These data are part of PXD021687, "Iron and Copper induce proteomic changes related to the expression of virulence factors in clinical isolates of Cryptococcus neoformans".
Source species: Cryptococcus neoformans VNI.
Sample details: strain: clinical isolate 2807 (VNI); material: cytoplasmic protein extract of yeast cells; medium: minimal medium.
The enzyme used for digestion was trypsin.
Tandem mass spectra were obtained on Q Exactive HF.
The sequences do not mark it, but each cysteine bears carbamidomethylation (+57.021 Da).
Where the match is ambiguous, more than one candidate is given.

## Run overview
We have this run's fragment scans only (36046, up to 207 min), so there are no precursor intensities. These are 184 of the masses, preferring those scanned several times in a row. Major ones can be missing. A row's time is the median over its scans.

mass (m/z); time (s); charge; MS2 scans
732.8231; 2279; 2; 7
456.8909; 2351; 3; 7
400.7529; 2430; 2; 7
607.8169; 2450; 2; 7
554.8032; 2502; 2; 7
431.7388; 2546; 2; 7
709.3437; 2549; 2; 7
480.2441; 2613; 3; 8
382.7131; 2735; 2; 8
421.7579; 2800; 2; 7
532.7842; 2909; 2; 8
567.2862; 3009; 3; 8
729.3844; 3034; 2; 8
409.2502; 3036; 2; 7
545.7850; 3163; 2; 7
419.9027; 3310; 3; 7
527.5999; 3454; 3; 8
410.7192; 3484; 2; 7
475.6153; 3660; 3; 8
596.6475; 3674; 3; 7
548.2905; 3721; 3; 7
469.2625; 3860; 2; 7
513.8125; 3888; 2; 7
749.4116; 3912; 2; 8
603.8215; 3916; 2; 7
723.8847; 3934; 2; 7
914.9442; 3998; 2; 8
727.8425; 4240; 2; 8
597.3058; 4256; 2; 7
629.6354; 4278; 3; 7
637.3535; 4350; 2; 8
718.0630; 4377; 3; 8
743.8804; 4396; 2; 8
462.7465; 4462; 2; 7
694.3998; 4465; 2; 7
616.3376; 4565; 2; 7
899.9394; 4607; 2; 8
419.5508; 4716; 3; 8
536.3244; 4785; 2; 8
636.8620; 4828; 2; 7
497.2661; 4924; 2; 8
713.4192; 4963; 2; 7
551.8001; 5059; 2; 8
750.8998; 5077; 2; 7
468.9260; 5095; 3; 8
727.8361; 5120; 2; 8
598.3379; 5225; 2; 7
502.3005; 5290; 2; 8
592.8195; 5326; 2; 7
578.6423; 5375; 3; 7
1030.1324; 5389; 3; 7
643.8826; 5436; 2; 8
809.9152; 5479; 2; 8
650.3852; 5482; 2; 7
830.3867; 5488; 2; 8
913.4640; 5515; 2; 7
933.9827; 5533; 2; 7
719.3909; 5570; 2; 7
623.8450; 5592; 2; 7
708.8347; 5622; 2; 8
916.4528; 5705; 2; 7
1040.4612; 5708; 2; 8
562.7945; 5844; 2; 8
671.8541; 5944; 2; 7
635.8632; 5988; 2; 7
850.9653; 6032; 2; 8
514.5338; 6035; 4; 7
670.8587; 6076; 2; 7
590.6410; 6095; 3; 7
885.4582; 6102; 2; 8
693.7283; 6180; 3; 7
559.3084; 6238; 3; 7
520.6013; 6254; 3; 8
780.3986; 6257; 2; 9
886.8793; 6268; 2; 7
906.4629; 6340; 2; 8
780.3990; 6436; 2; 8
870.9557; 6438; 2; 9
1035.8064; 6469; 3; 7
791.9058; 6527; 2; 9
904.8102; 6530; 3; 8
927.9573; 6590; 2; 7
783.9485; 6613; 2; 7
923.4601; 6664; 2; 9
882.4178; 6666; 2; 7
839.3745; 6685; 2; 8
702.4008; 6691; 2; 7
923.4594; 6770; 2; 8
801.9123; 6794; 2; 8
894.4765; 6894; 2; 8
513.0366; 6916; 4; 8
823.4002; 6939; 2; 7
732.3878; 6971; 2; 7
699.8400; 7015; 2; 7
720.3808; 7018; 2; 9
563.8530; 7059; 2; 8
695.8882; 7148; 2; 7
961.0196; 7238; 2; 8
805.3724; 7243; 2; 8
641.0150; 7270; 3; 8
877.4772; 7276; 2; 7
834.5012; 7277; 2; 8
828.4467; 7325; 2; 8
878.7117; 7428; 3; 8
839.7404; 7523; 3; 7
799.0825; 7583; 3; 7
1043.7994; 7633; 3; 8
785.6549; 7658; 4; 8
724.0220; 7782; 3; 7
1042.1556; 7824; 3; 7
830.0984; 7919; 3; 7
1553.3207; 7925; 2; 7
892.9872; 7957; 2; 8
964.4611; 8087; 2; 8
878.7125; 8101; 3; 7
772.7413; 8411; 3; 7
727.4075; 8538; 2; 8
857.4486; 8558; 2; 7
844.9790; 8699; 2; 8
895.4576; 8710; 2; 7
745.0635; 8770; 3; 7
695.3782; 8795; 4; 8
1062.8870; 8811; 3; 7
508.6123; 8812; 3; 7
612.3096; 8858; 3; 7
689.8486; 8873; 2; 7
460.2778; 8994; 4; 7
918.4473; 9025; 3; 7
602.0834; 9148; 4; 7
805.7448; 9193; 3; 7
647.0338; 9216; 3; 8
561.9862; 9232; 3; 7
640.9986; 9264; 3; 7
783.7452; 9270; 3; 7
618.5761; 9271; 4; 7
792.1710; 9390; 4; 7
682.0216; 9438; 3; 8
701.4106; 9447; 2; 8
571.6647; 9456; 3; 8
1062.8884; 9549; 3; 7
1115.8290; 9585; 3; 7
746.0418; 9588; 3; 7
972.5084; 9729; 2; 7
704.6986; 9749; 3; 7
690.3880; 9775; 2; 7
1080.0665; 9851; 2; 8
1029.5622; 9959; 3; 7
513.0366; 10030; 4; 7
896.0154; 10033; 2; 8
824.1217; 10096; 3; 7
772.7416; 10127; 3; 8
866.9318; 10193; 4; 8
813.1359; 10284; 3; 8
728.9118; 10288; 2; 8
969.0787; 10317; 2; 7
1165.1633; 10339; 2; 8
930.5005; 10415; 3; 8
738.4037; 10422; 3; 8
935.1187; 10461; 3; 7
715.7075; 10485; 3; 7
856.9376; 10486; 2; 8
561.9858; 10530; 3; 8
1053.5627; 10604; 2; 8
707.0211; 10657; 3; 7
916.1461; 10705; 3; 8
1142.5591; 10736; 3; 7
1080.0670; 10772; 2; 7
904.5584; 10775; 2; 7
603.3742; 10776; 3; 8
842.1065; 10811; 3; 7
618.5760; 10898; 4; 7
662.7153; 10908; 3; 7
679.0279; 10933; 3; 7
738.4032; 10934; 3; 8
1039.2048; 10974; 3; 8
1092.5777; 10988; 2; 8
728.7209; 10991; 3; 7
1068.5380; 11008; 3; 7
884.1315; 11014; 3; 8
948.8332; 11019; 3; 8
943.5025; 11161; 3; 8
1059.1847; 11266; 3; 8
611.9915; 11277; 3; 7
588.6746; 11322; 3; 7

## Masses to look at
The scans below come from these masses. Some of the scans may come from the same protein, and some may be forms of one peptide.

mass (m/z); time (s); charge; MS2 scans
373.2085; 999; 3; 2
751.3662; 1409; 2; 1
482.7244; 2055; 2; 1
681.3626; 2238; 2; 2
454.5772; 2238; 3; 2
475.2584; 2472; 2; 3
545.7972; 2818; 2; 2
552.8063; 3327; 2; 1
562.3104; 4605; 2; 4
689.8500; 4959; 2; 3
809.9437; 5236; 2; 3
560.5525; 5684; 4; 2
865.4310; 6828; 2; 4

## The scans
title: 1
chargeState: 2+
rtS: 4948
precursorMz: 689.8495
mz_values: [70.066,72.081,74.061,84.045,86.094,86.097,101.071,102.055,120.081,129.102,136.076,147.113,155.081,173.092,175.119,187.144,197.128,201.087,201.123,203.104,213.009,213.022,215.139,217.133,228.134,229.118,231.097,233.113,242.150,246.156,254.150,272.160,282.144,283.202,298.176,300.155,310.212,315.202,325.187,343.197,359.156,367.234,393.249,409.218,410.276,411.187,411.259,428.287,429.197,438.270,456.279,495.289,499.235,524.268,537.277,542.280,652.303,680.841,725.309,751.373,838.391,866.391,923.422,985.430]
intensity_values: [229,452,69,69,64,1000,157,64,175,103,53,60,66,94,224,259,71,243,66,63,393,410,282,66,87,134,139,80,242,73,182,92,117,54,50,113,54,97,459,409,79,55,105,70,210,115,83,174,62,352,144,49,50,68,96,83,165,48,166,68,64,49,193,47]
Fragment ions: imm(V) (72.08), imm(T) (74.06), imm(Q-17) (84.05), imm(L/I) (86.10), a2 (101.07), imm(Y) (136.08), y1 (175.12), LT-28 internal (187.14), LT-18 internal (197.13), LT internal (215.14), b3 (242.15), y2 (246.16), GLT-18 internal (254.15), GLT internal (272.16), a4 (315.20), b4-18 (325.19), b4 (343.20), y3 (409.22), a5 (428.29), b5-18 (438.27), b5 (456.28), b6-18 (495.29), y4 (537.28), y5 (652.30), precursor-18^2+ (680.84), y6 (751.37), y7 (866.39), y8 (923.42)
Ranking:
1) AGLTLGDVDQYAR | secure
Probably co-isolated: EAVELIEEYER, charge 2, m/z 690.34; its peaks: b2 (201.09), b3 (300.16), b4 (429.20), b5 (542.28), y5 (725.31), y6 (838.39)

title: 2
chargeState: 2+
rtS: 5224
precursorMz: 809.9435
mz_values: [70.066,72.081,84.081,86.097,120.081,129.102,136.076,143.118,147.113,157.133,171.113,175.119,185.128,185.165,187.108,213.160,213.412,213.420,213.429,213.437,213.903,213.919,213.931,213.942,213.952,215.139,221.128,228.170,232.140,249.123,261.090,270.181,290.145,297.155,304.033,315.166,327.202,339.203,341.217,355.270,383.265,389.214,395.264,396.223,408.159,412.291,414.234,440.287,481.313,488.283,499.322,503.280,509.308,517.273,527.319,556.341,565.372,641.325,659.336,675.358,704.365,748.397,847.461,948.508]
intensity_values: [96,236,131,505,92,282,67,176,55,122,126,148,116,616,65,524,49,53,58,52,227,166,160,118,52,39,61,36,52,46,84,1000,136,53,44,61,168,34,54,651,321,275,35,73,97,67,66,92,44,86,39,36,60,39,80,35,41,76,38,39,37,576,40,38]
Fragment ions: imm(P) (70.07), imm(V) (72.08), imm(L/I) (86.10), imm(Y) (136.08), IG-28 internal (143.12), IG internal (171.11), y1 (175.12), a2 (185.17), b2 (213.16), b3 (270.18), y2 (290.15), GIGS internal (315.17), IGIG internal (341.22), a4 (355.27), b4 (383.27), y3 (389.21), a5 (412.29), b5 (440.29), y4 (488.28), a6 (499.32), b6-18 (509.31), b6 (527.32), y13^2+ (675.36), y6 (748.40), y7 (847.46), y8 (948.51)
Ranking:
1) VIGIGSGSTVPYVVDR | secure

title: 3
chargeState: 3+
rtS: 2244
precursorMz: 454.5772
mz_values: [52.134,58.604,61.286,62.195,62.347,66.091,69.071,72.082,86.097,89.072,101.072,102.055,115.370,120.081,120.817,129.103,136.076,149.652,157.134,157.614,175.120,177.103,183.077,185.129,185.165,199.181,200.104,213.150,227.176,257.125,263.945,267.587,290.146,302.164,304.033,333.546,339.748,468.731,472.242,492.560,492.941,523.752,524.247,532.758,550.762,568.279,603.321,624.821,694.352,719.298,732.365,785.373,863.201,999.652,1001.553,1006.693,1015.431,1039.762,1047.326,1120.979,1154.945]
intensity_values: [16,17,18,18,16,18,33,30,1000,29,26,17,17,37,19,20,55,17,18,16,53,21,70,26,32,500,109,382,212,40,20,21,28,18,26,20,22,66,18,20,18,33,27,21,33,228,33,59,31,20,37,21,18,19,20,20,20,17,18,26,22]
Fragment ions: imm(L/I) (86.10), imm(Q) (101.07), imm(E) (102.06), imm(F) (120.08), LA-28 internal (157.13), y1 (175.12), LA internal (185.13), a2 (199.18), AQ internal (200.10), b2 (227.18), AQG internal (257.13), y2 (290.15), y5^2+ (302.16), y8^2+ (468.73), y9-18^2+ (523.75), y9-17^2+ (524.25), y9^2+ (532.76), y10^2+ (568.28), y5 (603.32), y11^2+ (624.82), y6 (732.37)
Ranking:
1) ILAQGFEANKDR | secure

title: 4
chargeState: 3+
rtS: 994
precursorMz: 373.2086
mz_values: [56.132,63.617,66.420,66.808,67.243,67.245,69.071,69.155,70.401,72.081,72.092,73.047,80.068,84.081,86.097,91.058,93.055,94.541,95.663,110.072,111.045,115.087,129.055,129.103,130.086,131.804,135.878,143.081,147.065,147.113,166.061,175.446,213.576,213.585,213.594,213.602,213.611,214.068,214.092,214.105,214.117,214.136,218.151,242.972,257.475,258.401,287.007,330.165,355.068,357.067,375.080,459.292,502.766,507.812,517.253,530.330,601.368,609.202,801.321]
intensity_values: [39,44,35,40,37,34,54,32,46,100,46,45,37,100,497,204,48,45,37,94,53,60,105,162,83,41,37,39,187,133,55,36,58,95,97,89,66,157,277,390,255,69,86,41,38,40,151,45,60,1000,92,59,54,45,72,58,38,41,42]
Fragment ions: imm(V) (72.08), imm(K-17) (84.08), imm(L/I) (86.10), imm(H) (110.07), y1-18 (129.10), y1-17 (130.09), y1 (147.11), AAA internal (214.12), y2 (218.15), b6^2+ (330.17), y5 (459.29), y10^2+ (502.77), b4 (517.25), y6 (530.33), y7 (601.37)
Ranking:
1) IHEHAAAAVAK | secure

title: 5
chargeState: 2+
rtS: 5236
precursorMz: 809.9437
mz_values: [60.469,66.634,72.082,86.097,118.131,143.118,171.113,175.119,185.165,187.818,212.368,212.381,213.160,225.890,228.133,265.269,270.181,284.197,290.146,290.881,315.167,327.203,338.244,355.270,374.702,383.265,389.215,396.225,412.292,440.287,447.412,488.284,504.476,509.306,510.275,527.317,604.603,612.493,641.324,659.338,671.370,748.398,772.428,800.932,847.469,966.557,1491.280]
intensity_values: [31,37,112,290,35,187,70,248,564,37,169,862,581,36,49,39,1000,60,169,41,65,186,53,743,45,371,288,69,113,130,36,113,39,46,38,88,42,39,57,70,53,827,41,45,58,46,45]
The same precursor as scan 2 and at about the same time. The peaks in common include scan 2's b5, b6, y1, y2, y3, y4, y6 and y7.
Fragment ions: imm(V) (72.08), imm(L/I) (86.10), IG-28 internal (143.12), IG internal (171.11), y1 (175.12), a2 (185.17), b2 (213.16), GIG internal (228.13), b3 (270.18), IGI internal (284.20), y2 (290.15), GIGS internal (315.17), a4 (355.27), b4 (383.27), y3 (389.22), a5 (412.29), b5 (440.29), y4 (488.28), b6-18 (509.31), b6 (527.32), b8 (671.37), y6 (748.40), precursor-18^2+ (800.93), y7 (847.47)
Ranking:
1) VIGIGSGSTVPYVVDR | secure

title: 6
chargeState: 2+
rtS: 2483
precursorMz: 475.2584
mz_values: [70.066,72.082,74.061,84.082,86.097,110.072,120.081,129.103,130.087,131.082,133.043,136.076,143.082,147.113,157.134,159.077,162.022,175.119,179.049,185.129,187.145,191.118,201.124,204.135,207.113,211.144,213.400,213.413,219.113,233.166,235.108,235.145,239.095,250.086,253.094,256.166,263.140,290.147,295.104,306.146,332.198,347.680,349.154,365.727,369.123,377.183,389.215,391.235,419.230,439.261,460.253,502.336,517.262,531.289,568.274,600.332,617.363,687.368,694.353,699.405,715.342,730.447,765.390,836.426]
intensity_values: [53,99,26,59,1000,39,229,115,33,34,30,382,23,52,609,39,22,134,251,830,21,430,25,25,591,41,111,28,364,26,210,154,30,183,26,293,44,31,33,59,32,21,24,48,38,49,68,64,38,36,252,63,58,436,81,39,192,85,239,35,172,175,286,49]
Fragment ions: imm(V) (72.08), imm(L/I) (86.10), imm(Y) (136.08), AA internal (143.08), a2 (157.13), y1 (175.12), b2 (185.13), AY-28 internal (207.11), AY internal (235.11), b3 (256.17), y2 (290.15), AAY internal (306.15), y6^2+ (347.68), AAYA internal (377.18), y3 (389.22), a4 (391.24), b4 (419.23), y4 (460.25), y5 (531.29), y6 (694.35), y7 (765.39), y8 (836.43)
Ranking:
1) LAAYAAVDR | secure

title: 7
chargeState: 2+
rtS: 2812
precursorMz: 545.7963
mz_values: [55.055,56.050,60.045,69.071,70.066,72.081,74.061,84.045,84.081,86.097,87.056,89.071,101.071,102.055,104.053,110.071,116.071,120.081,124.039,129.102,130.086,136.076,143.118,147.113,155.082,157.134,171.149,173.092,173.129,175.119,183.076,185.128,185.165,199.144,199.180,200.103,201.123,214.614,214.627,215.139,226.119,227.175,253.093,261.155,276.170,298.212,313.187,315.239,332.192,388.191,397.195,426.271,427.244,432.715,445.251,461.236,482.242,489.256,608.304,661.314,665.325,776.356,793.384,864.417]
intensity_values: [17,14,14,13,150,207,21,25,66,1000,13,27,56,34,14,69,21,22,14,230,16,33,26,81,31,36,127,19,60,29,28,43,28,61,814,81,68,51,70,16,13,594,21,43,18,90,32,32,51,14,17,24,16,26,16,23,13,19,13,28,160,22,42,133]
Against scan 3, this peptide measures about 271.13 Da lighter. The peaks in common include that scan's b2. Moved by the same mass, divided by the ion's charge: that scan's y5 to 332.19 (y3 here), y6 to 461.24 (y4 here), y9^2+ to 397.20 (y7^2+ here), y10^2+ to 432.72 (y8^2+ here), y11^2+ to 489.26 (y9^2+ here).
Fragment ions: imm(E-18) (84.05), imm(K-17) (84.08), imm(L/I) (86.10), imm(N) (87.06), imm(Q) (101.07), imm(E) (102.06), imm(F) (120.08), y1-18 (129.10), y1-17 (130.09), y1 (147.11), LA-28 internal (157.13), LA internal (185.13), a2 (199.18), AQ internal (200.10), b2 (227.18), y2 (261.16), b3 (298.21), LAQ internal (313.19), y3 (332.19), y7-18^2+ (388.19), y7^2+ (397.20), b4 (426.27), y8^2+ (432.72), y4 (461.24), y9^2+ (489.26), y5 (608.30), y6 (665.33), y7-17 (776.36), y7 (793.38), y8 (864.42)
Ranking:
1) ILAQGFEANK | secure

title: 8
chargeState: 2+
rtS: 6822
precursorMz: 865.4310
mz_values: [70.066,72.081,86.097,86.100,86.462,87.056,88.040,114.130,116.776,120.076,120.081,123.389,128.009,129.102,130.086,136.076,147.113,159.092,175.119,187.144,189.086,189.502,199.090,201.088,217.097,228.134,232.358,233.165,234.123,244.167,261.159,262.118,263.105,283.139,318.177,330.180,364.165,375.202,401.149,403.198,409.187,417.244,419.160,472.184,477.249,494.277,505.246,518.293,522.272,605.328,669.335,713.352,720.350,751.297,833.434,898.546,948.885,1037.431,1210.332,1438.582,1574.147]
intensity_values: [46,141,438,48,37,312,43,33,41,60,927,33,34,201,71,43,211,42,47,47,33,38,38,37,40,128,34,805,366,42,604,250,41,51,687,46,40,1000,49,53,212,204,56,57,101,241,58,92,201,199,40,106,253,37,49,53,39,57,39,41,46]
Fragment ions: imm(V) (72.08), imm(L/I) (86.10), imm(N) (87.06), imm(D) (88.04), imm(F) (120.08), y1-18 (129.10), y1-17 (130.09), y1 (147.11), ST internal (189.09), LN internal (228.13), a2 (233.17), NF-28 internal (234.12), b2 (261.16), NF internal (262.12), y3 (318.18), b3 (375.20), NFF internal (409.19), y4 (417.24), a4 (494.28), b4-17 (505.25), y5 (518.29), b4 (522.27), y6 (605.33), b5 (669.34), y7 (720.35), y8 (833.43)
Ranking:
1) FLNFFNNIDSTVGNK | secure

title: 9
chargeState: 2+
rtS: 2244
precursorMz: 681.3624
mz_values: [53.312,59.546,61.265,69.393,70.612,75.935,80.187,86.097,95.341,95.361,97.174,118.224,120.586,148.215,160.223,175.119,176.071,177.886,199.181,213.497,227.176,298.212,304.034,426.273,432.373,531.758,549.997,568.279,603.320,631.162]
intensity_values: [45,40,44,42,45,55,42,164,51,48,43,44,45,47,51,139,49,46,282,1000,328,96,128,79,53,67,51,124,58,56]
The same neutral mass as scan 3, at another charge and at about the same time. Shared peaks include scan 3's b2, y1, y5 and y10^2+.
Fragment ions: imm(L/I) (86.10), y1 (175.12), a2 (199.18), b2 (227.18), b3 (298.21), b4 (426.27), y10^2+ (568.28), y5 (603.32)
Ranking:
1) ILAQGFEANKDR | probable

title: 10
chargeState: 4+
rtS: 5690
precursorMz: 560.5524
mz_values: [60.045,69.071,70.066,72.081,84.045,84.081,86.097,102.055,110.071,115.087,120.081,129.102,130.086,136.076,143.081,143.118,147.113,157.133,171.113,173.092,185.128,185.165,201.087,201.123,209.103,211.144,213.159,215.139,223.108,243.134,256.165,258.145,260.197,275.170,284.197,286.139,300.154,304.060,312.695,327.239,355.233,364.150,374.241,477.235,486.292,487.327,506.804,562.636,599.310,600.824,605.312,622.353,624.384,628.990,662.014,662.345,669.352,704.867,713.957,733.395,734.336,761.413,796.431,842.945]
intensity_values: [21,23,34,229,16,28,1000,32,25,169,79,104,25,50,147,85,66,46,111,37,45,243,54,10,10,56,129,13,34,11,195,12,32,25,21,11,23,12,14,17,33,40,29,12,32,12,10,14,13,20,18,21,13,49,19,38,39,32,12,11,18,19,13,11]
Fragment ions: imm(V) (72.08), imm(E-18) (84.05), imm(K-17) (84.08), imm(L/I) (86.10), imm(E) (102.06), imm(H) (110.07), a2 (115.09), y1-18 (129.10), y1-17 (130.09), imm(Y) (136.08), b2 (143.08), VA-28 internal (143.12), y1 (147.11), AI-28 internal (157.13), VA internal (171.11), AE-28 internal (173.09), AI internal (185.13), IV-28 internal (185.17), AE internal (201.09), AH internal (209.10), IV internal (213.16), b3 (256.17), y2-17 (258.15), y2 (275.17), AIV internal (284.20), LGD internal (286.14), VAE internal (300.15), y5^2+ (312.70), a4 (327.24), b4 (355.23), AEY internal (364.15), y3 (374.24), AEYL internal (477.24), y4 (487.33), y11^2+ (600.82), y16^3+ (605.31), y5 (624.38), y17^3+ (628.99), y18^3+ (662.01), y18^3+ iso1 (662.35), y12^2+ (669.35), y13^2+ (704.87), y14^2+ (761.41), y7 (796.43), y15^2+ (842.95)
Ranking:
1) AAIVAEYLAHGYALGDHIVQK | secure

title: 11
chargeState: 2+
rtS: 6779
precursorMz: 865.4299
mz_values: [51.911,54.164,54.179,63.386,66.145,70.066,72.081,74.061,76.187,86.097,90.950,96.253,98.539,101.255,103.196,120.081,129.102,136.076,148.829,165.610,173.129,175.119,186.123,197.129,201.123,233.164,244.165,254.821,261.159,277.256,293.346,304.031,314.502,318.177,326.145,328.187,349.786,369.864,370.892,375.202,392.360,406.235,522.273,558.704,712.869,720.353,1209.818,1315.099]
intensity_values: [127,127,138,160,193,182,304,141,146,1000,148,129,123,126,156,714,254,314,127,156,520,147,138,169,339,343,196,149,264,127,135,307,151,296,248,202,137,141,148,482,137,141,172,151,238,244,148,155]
The same precursor as scan 8. Recurring here: scan 8's b2, b3, b4, y3 and y7.
Fragment ions: imm(V) (72.08), imm(T) (74.06), imm(L/I) (86.10), imm(F) (120.08), y1-18 (129.10), a2 (233.16), b2 (261.16), y3 (318.18), b3 (375.20), b4 (522.27), y7 (720.35)
Ranking:
1) FLNFFNNIDSTVGNK | probable

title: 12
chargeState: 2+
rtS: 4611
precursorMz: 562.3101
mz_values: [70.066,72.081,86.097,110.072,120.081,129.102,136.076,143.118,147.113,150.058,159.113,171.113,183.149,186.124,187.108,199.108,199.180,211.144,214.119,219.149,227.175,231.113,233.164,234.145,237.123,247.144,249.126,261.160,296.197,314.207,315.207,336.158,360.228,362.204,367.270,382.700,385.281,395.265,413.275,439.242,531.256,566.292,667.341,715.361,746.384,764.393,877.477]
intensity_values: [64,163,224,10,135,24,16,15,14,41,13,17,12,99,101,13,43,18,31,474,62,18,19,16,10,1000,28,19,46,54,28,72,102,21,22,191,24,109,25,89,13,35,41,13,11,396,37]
Fragment ions: imm(P) (70.07), imm(V) (72.08), imm(L/I) (86.10), imm(F) (120.08), y1-18 (129.10), y1 (147.11), PT-28 internal (171.11), LP-28 internal (183.15), PT internal (199.11), LP internal (211.14), a2 (219.15), FL-28 internal (233.16), y2 (234.15), b2 (247.14), FL internal (261.16), b3 (360.23), y3 (362.20), y7^2+ (382.70), y8^2+ (439.24), PTGFQ internal (531.26), y5 (566.29), y6 (667.34), y7-18 (746.38), y7 (764.39), y8 (877.48)
Ranking:
1) VFLPTGFQSK | secure

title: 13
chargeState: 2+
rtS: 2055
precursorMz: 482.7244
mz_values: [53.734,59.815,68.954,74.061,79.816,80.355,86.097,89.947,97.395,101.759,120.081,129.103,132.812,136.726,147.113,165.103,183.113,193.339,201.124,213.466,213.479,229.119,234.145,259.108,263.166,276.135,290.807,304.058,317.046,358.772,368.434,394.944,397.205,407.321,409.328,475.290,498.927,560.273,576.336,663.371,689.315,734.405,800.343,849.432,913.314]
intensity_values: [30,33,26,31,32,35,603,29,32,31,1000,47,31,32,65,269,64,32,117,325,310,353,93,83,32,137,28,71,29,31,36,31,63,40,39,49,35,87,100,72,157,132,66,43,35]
Fragment ions: imm(F) (120.08), y1-18 (129.10), y1 (147.11), y2 (234.15), b2-17 (259.11), b2 (276.14), y3 (397.21), y4 (560.27), y5 (689.32), y6-17 (800.34)
Ranking:
1) FQEYYSK | secure
Probably co-isolated: LDASTGASLK, charge 2, m/z 481.76; its peaks: b2 (229.12), y5 (475.29), y6 (576.34), y7 (663.37), y8 (734.41), y9 (849.43)

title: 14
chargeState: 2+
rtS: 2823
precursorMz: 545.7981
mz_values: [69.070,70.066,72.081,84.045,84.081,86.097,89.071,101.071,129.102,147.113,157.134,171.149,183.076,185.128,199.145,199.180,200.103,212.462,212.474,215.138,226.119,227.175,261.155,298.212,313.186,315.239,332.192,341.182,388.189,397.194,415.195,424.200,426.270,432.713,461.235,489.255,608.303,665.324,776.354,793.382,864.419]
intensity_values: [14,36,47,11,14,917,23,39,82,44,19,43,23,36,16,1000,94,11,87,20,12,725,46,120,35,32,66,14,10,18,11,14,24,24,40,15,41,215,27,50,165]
The same precursor as scan 7 and at about the same time. Shared peaks include scan 7's y4, y5, y6, y7, y7^2+, y8, y8^2+ and y9^2+.
Fragment ions: imm(E-18) (84.05), imm(K-17) (84.08), imm(L/I) (86.10), imm(Q) (101.07), y1-18 (129.10), y1 (147.11), LA-28 internal (157.13), LA internal (185.13), a2 (199.18), AQ internal (200.10), b2 (227.18), y2 (261.16), b3 (298.21), LAQ internal (313.19), y3 (332.19), y7-18^2+ (388.19), y7^2+ (397.19), y8-17^2+ (424.20), b4 (426.27), y8^2+ (432.71), y4 (461.24), y9^2+ (489.26), y5 (608.30), y6 (665.32), y7-17 (776.35), y7 (793.38), y8 (864.42)
Ranking:
1) ILAQGFEANK | secure

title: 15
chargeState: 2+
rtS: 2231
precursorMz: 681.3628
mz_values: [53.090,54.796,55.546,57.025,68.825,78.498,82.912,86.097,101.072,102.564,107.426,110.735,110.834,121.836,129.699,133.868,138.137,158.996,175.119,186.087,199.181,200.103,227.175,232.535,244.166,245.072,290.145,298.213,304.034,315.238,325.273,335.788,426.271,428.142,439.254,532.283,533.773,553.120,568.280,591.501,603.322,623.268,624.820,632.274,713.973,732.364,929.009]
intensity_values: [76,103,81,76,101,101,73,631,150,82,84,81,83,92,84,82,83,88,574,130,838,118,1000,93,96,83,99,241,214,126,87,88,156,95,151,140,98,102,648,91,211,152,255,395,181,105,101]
Same precursor as scan 9 and at about the same time. The peaks in common include scan 9's b2, b3, b4, y1, y5 and y10^2+.
Fragment ions: imm(L/I) (86.10), imm(Q) (101.07), y1 (175.12), QG internal (186.09), a2 (199.18), AQ internal (200.10), b2 (227.18), y2 (290.15), b3 (298.21), b4 (426.27), y4 (532.28), y10^2+ (568.28), y5 (603.32), y11^2+ (624.82), y6 (732.36)
Ranking:
1) ILAQGFEANKDR | secure

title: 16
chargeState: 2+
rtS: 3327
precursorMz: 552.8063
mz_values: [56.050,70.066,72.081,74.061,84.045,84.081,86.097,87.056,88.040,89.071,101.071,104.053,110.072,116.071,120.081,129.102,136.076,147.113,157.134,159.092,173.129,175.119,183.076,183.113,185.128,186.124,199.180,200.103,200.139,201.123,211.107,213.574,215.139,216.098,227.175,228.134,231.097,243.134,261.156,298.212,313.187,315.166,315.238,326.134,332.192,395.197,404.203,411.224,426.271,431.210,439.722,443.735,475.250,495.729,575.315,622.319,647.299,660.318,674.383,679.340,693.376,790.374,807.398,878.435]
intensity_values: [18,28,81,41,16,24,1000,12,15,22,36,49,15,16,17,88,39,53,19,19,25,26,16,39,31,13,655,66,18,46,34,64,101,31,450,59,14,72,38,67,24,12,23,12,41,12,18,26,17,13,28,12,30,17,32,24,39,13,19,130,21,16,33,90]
Against scan 14, this peptide measures about 14.02 Da heavier. Recurring here: scan 14's b2, b3, b4, y1, y2 and y3. Shifted by that mass, divided by the ion's charge: that scan's y4 to 475.25, y5 to 622.32, y6 to 679.34, y7 to 807.40, y7^2+ to 404.20.
Fragment ions: imm(Q-17) (84.05), imm(K-17) (84.08), imm(L/I) (86.10), imm(N) (87.06), imm(Q) (101.07), imm(F) (120.08), y1-18 (129.10), y1 (147.11), LA-28 internal (157.13), LA internal (185.13), a2 (199.18), AQ internal (200.10), b2 (227.18), y2 (261.16), b3 (298.21), LAQ internal (313.19), y3-17 (315.17), y3 (332.19), y7-18^2+ (395.20), y7^2+ (404.20), b4 (426.27), y8-17^2+ (431.21), y8^2+ (439.72), y4 (475.25), y5 (622.32), y6 (679.34), y7-17 (790.37), y7 (807.40), y8 (878.44)
Ranking:
1) ILAQGFE(me)ANK | probable

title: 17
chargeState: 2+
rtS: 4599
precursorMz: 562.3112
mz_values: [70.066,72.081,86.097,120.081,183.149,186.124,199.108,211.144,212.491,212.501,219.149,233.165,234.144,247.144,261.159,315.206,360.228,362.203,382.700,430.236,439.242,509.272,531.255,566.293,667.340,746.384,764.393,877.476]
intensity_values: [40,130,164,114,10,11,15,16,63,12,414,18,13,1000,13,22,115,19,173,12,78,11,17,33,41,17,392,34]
Same precursor as scan 12 and at about the same time. Shared peaks include scan 12's y2, y3, y5, y6, y7, y7^2+, y8 and y8^2+.
Fragment ions: imm(P) (70.07), imm(V) (72.08), imm(L/I) (86.10), imm(F) (120.08), LP-28 internal (183.15), PT internal (199.11), LP internal (211.14), a2 (219.15), FL-28 internal (233.17), y2 (234.14), b2 (247.14), FL internal (261.16), b3 (360.23), y3 (362.20), y7^2+ (382.70), y8-18^2+ (430.24), y8^2+ (439.24), y4 (509.27), PTGFQ internal (531.26), y5 (566.29), y6 (667.34), y7-18 (746.38), y7 (764.39), y8 (877.48)
Ranking:
1) VFLPTGFQSK | secure

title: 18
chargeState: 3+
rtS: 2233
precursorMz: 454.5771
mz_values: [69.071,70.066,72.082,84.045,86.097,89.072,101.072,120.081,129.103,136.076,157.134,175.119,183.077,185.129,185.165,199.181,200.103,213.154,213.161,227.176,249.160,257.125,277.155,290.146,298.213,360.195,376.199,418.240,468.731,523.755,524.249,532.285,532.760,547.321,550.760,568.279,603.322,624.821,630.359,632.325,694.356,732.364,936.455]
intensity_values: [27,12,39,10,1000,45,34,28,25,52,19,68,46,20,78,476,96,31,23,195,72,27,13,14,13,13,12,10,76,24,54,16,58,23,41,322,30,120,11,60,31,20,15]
Same precursor as scan 3 and at about the same time. The peaks in common include that scan's y1, y2, y5, y6, y8^2+, y9^2+, y10^2+ and y11^2+.
Fragment ions: imm(E-18) (84.05), imm(L/I) (86.10), imm(Q) (101.07), imm(F) (120.08), LA-28 internal (157.13), y1 (175.12), LA internal (185.13), a2 (199.18), AQ internal (200.10), b2 (227.18), AQG internal (257.13), y2 (290.15), b3 (298.21), y3 (418.24), y8^2+ (468.73), y9-18^2+ (523.76), y9-17^2+ (524.25), y4 (532.29), y9^2+ (532.76), y10^2+ (568.28), y5 (603.32), y11^2+ (624.82), b6 (630.36), y6 (732.36), y8 (936.46)
Ranking:
1) ILAQGFEANKDR | secure

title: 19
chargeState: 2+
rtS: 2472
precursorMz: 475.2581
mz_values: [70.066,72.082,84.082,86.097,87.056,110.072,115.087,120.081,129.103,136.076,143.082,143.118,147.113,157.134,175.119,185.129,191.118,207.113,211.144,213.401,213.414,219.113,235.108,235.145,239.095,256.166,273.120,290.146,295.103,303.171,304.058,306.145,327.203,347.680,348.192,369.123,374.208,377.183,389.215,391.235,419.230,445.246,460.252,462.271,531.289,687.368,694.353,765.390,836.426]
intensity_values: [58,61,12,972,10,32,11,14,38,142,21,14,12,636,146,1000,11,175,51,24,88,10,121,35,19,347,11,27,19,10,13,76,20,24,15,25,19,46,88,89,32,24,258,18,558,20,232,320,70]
Same precursor as scan 6 and at about the same time. The peaks in common include scan 6's y2, y3, y4, y5, y6, y6^2+, y7 and y8.
Fragment ions: imm(V) (72.08), imm(L/I) (86.10), AA-28 internal (115.09), imm(Y) (136.08), AA internal (143.08), a2 (157.13), y1 (175.12), b2 (185.13), AY-28 internal (207.11), AY internal (235.11), b3 (256.17), y2-17 (273.12), y2 (290.15), AAY internal (306.15), y6^2+ (347.68), AAYA internal (377.18), y3 (389.22), a4 (391.24), b4 (419.23), y4 (460.25), y5 (531.29), y6 (694.35), y7 (765.39), y8 (836.43)
Ranking:
1) LAAYAAVDR | secure

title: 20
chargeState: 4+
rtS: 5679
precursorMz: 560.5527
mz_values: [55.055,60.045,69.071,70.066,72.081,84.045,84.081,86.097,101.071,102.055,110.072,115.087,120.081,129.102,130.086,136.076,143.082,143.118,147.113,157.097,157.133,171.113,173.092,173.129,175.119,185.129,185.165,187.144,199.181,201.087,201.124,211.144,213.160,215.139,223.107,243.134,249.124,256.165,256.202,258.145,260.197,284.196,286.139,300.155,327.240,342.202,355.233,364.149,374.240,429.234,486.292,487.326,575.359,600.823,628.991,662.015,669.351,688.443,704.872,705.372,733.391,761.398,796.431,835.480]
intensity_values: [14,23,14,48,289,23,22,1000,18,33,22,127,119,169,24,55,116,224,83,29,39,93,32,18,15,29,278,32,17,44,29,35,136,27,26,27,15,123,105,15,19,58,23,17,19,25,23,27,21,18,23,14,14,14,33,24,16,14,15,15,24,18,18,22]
Same precursor as scan 10 and at about the same time. Shared peaks include scan 10's y3, y4, y7, y11^2+, y12^2+, y13^2+, y17^3+ and y18^3+.
Fragment ions: imm(V) (72.08), imm(E-18) (84.05), imm(K-17) (84.08), imm(L/I) (86.10), imm(Q) (101.07), imm(E) (102.06), imm(H) (110.07), a2 (115.09), y1-18 (129.10), y1-17 (130.09), imm(Y) (136.08), b2 (143.08), VA-28 internal (143.12), y1 (147.11), AI-28 internal (157.13), VA internal (171.11), AE-28 internal (173.09), AI internal (185.13), IV-28 internal (185.17), AE internal (201.09), IV internal (213.16), b3 (256.17), y2-17 (258.15), AIV internal (284.20), LGD internal (286.14), VAE internal (300.16), a4 (327.24), b4 (355.23), AEY internal (364.15), y3 (374.24), y4 (487.33), y11^2+ (600.82), y17^3+ (628.99), y18^3+ (662.02), y12^2+ (669.35), y13^2+ (704.87), y13^2+ iso1 (705.37), y7 (796.43)
Ranking:
1) AAIVAEYLAHGYALGDHIVQK | secure

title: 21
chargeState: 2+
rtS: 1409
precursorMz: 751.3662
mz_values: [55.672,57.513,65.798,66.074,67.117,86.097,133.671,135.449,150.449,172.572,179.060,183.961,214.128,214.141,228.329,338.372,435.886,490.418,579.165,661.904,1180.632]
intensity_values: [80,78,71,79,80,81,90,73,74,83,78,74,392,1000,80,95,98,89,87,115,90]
Fragment ions: none
Ranking: unknown

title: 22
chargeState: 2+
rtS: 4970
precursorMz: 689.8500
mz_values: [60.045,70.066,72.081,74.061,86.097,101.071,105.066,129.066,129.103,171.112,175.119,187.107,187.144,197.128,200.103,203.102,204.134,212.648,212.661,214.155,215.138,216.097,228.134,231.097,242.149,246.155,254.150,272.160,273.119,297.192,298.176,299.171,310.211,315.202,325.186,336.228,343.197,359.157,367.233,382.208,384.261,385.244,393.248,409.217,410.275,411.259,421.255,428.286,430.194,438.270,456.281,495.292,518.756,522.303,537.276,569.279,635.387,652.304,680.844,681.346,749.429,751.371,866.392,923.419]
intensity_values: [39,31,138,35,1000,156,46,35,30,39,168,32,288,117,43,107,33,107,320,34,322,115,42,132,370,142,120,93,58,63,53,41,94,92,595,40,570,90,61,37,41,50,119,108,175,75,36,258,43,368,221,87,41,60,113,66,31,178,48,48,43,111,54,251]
Same precursor as scan 1 and at about the same time. The peaks in common include scan 1's y1, y2, y3, y4, y5, y6, y7 and y8.
Fragment ions: imm(V) (72.08), imm(T) (74.06), imm(L/I) (86.10), a2 (101.07), b2 (129.07), GL internal (171.11), y1 (175.12), LT-28 internal (187.14), LT-18 internal (197.13), a3 (214.16), LT internal (215.14), b3 (242.15), y2 (246.16), GLT-18 internal (254.15), GLT internal (272.16), a4 (315.20), b4-18 (325.19), b4 (343.20), GLTL internal (385.24), y3 (409.22), a5 (428.29), b5-18 (438.27), b5 (456.28), b6-18 (495.29), y9^2+ (518.76), y4 (537.28), y10^2+ (569.28), y5 (652.30), precursor-18^2+ (680.84), precursor-18^2+ iso1 (681.35), y6 (751.37), y7 (866.39), y8 (923.42)
Ranking:
1) AGLTLGDVDQYAR | secure
Probably co-isolated: TEQASLNLTFVR, charge 2, m/z 689.87; its peaks: b2 (231.10), b3 (359.16), y3 (421.26), b4 (430.19), y4 (522.30), y5 (635.39), y6 (749.43)

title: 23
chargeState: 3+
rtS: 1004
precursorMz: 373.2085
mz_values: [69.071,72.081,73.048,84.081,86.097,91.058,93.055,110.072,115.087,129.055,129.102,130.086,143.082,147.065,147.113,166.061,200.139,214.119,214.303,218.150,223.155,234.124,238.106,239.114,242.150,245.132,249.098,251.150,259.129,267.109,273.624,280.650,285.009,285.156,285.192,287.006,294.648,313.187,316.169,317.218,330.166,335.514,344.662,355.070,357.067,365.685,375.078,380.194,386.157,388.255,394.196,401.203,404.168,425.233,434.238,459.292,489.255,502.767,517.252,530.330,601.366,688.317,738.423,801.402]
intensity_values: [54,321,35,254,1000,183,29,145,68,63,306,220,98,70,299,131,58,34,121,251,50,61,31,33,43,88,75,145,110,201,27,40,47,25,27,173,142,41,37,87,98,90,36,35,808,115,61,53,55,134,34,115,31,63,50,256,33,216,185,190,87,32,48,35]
The same precursor as scan 4 and at about the same time. Recurring here: scan 4's b4, b6^2+, y1, y2, y5, y6, y7 and y10^2+.
Fragment ions: imm(V) (72.08), imm(K-17) (84.08), imm(L/I) (86.10), imm(H) (110.07), AA-28 internal (115.09), y1-18 (129.10), y1-17 (130.09), AA internal (143.08), y1 (147.11), y2-18 (200.14), AAA internal (214.12), y2 (218.15), a2 (223.16), HE-28 internal (239.11), AAV internal (242.15), HE-18 internal (249.10), b2 (251.15), b4^2+ (259.13), HE internal (267.11), AAAA internal (285.16), b5^2+ (294.65), AAAV internal (313.19), y3 (317.22), b6^2+ (330.17), y10^3+ (335.51), b7^2+ (365.69), b3 (380.19), HEH-18 internal (386.16), y4 (388.26), b8^2+ (401.20), HEH internal (404.17), y9-18^2+ (425.23), y9^2+ (434.24), y5 (459.29), a4 (489.26), y10^2+ (502.77), b4 (517.25), y6 (530.33), y7 (601.37), y8 (738.42), b8 (801.40)
Ranking:
1) IHEHAAAAVAK | secure

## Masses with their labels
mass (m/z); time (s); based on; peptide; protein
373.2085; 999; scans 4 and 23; IHEHAAAAVAK; RRM domain-containing protein (J9VQ69)
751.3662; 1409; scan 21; unknown; -
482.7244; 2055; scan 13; FQEYYSK; RRM domain-containing protein (J9VQ69)
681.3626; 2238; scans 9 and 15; ILAQGFEANKDR; Ribose-5-phosphate isomerase (J9VJV4)
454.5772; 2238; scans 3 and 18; ILAQGFEANKDR; Ribose-5-phosphate isomerase (J9VJV4)
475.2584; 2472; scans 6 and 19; LAAYAAVDR; Ribose-5-phosphate isomerase (J9VJV4)
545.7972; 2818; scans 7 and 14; ILAQGFEANK; Ribose-5-phosphate isomerase (J9VJV4)
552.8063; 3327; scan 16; ILAQGFE(me)ANK; Ribose-5-phosphate isomerase (J9VJV4)
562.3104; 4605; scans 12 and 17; VFLPTGFQSK; Ribose-5-phosphate isomerase (J9VJV4)
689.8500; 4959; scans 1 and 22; AGLTLGDVDQYAR; Ribose-5-phosphate isomerase (J9VJV4)
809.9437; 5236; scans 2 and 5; VIGIGSGSTVPYVVDR; Ribose-5-phosphate isomerase (J9VJV4)
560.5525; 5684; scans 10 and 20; AAIVAEYLAHGYALGDHIVQK; RRM domain-containing protein (J9VQ69)
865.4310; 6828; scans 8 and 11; FLNFFNNIDSTVGNK; RRM domain-containing protein (J9VQ69)

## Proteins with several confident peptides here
- Scans 1, 2, 3, 5, 6, 7, 9, 12, 14, 15, 16, 17, 18, 19 and 22: 6 peptides of Ribose-5-phosphate isomerase (CNAG_01395, J9VJV4). These scans cover residues 60-68, 76-113 and 119-131 of its 302 residues.
- Scans 4, 8, 10, 11, 13, 20 and 23: 4 peptides of RRM domain-containing protein (CNAG_02843, J9VQ69). These scans cover residues 108-128, 142-156, 168-178 and 192-198 of its 288 residues.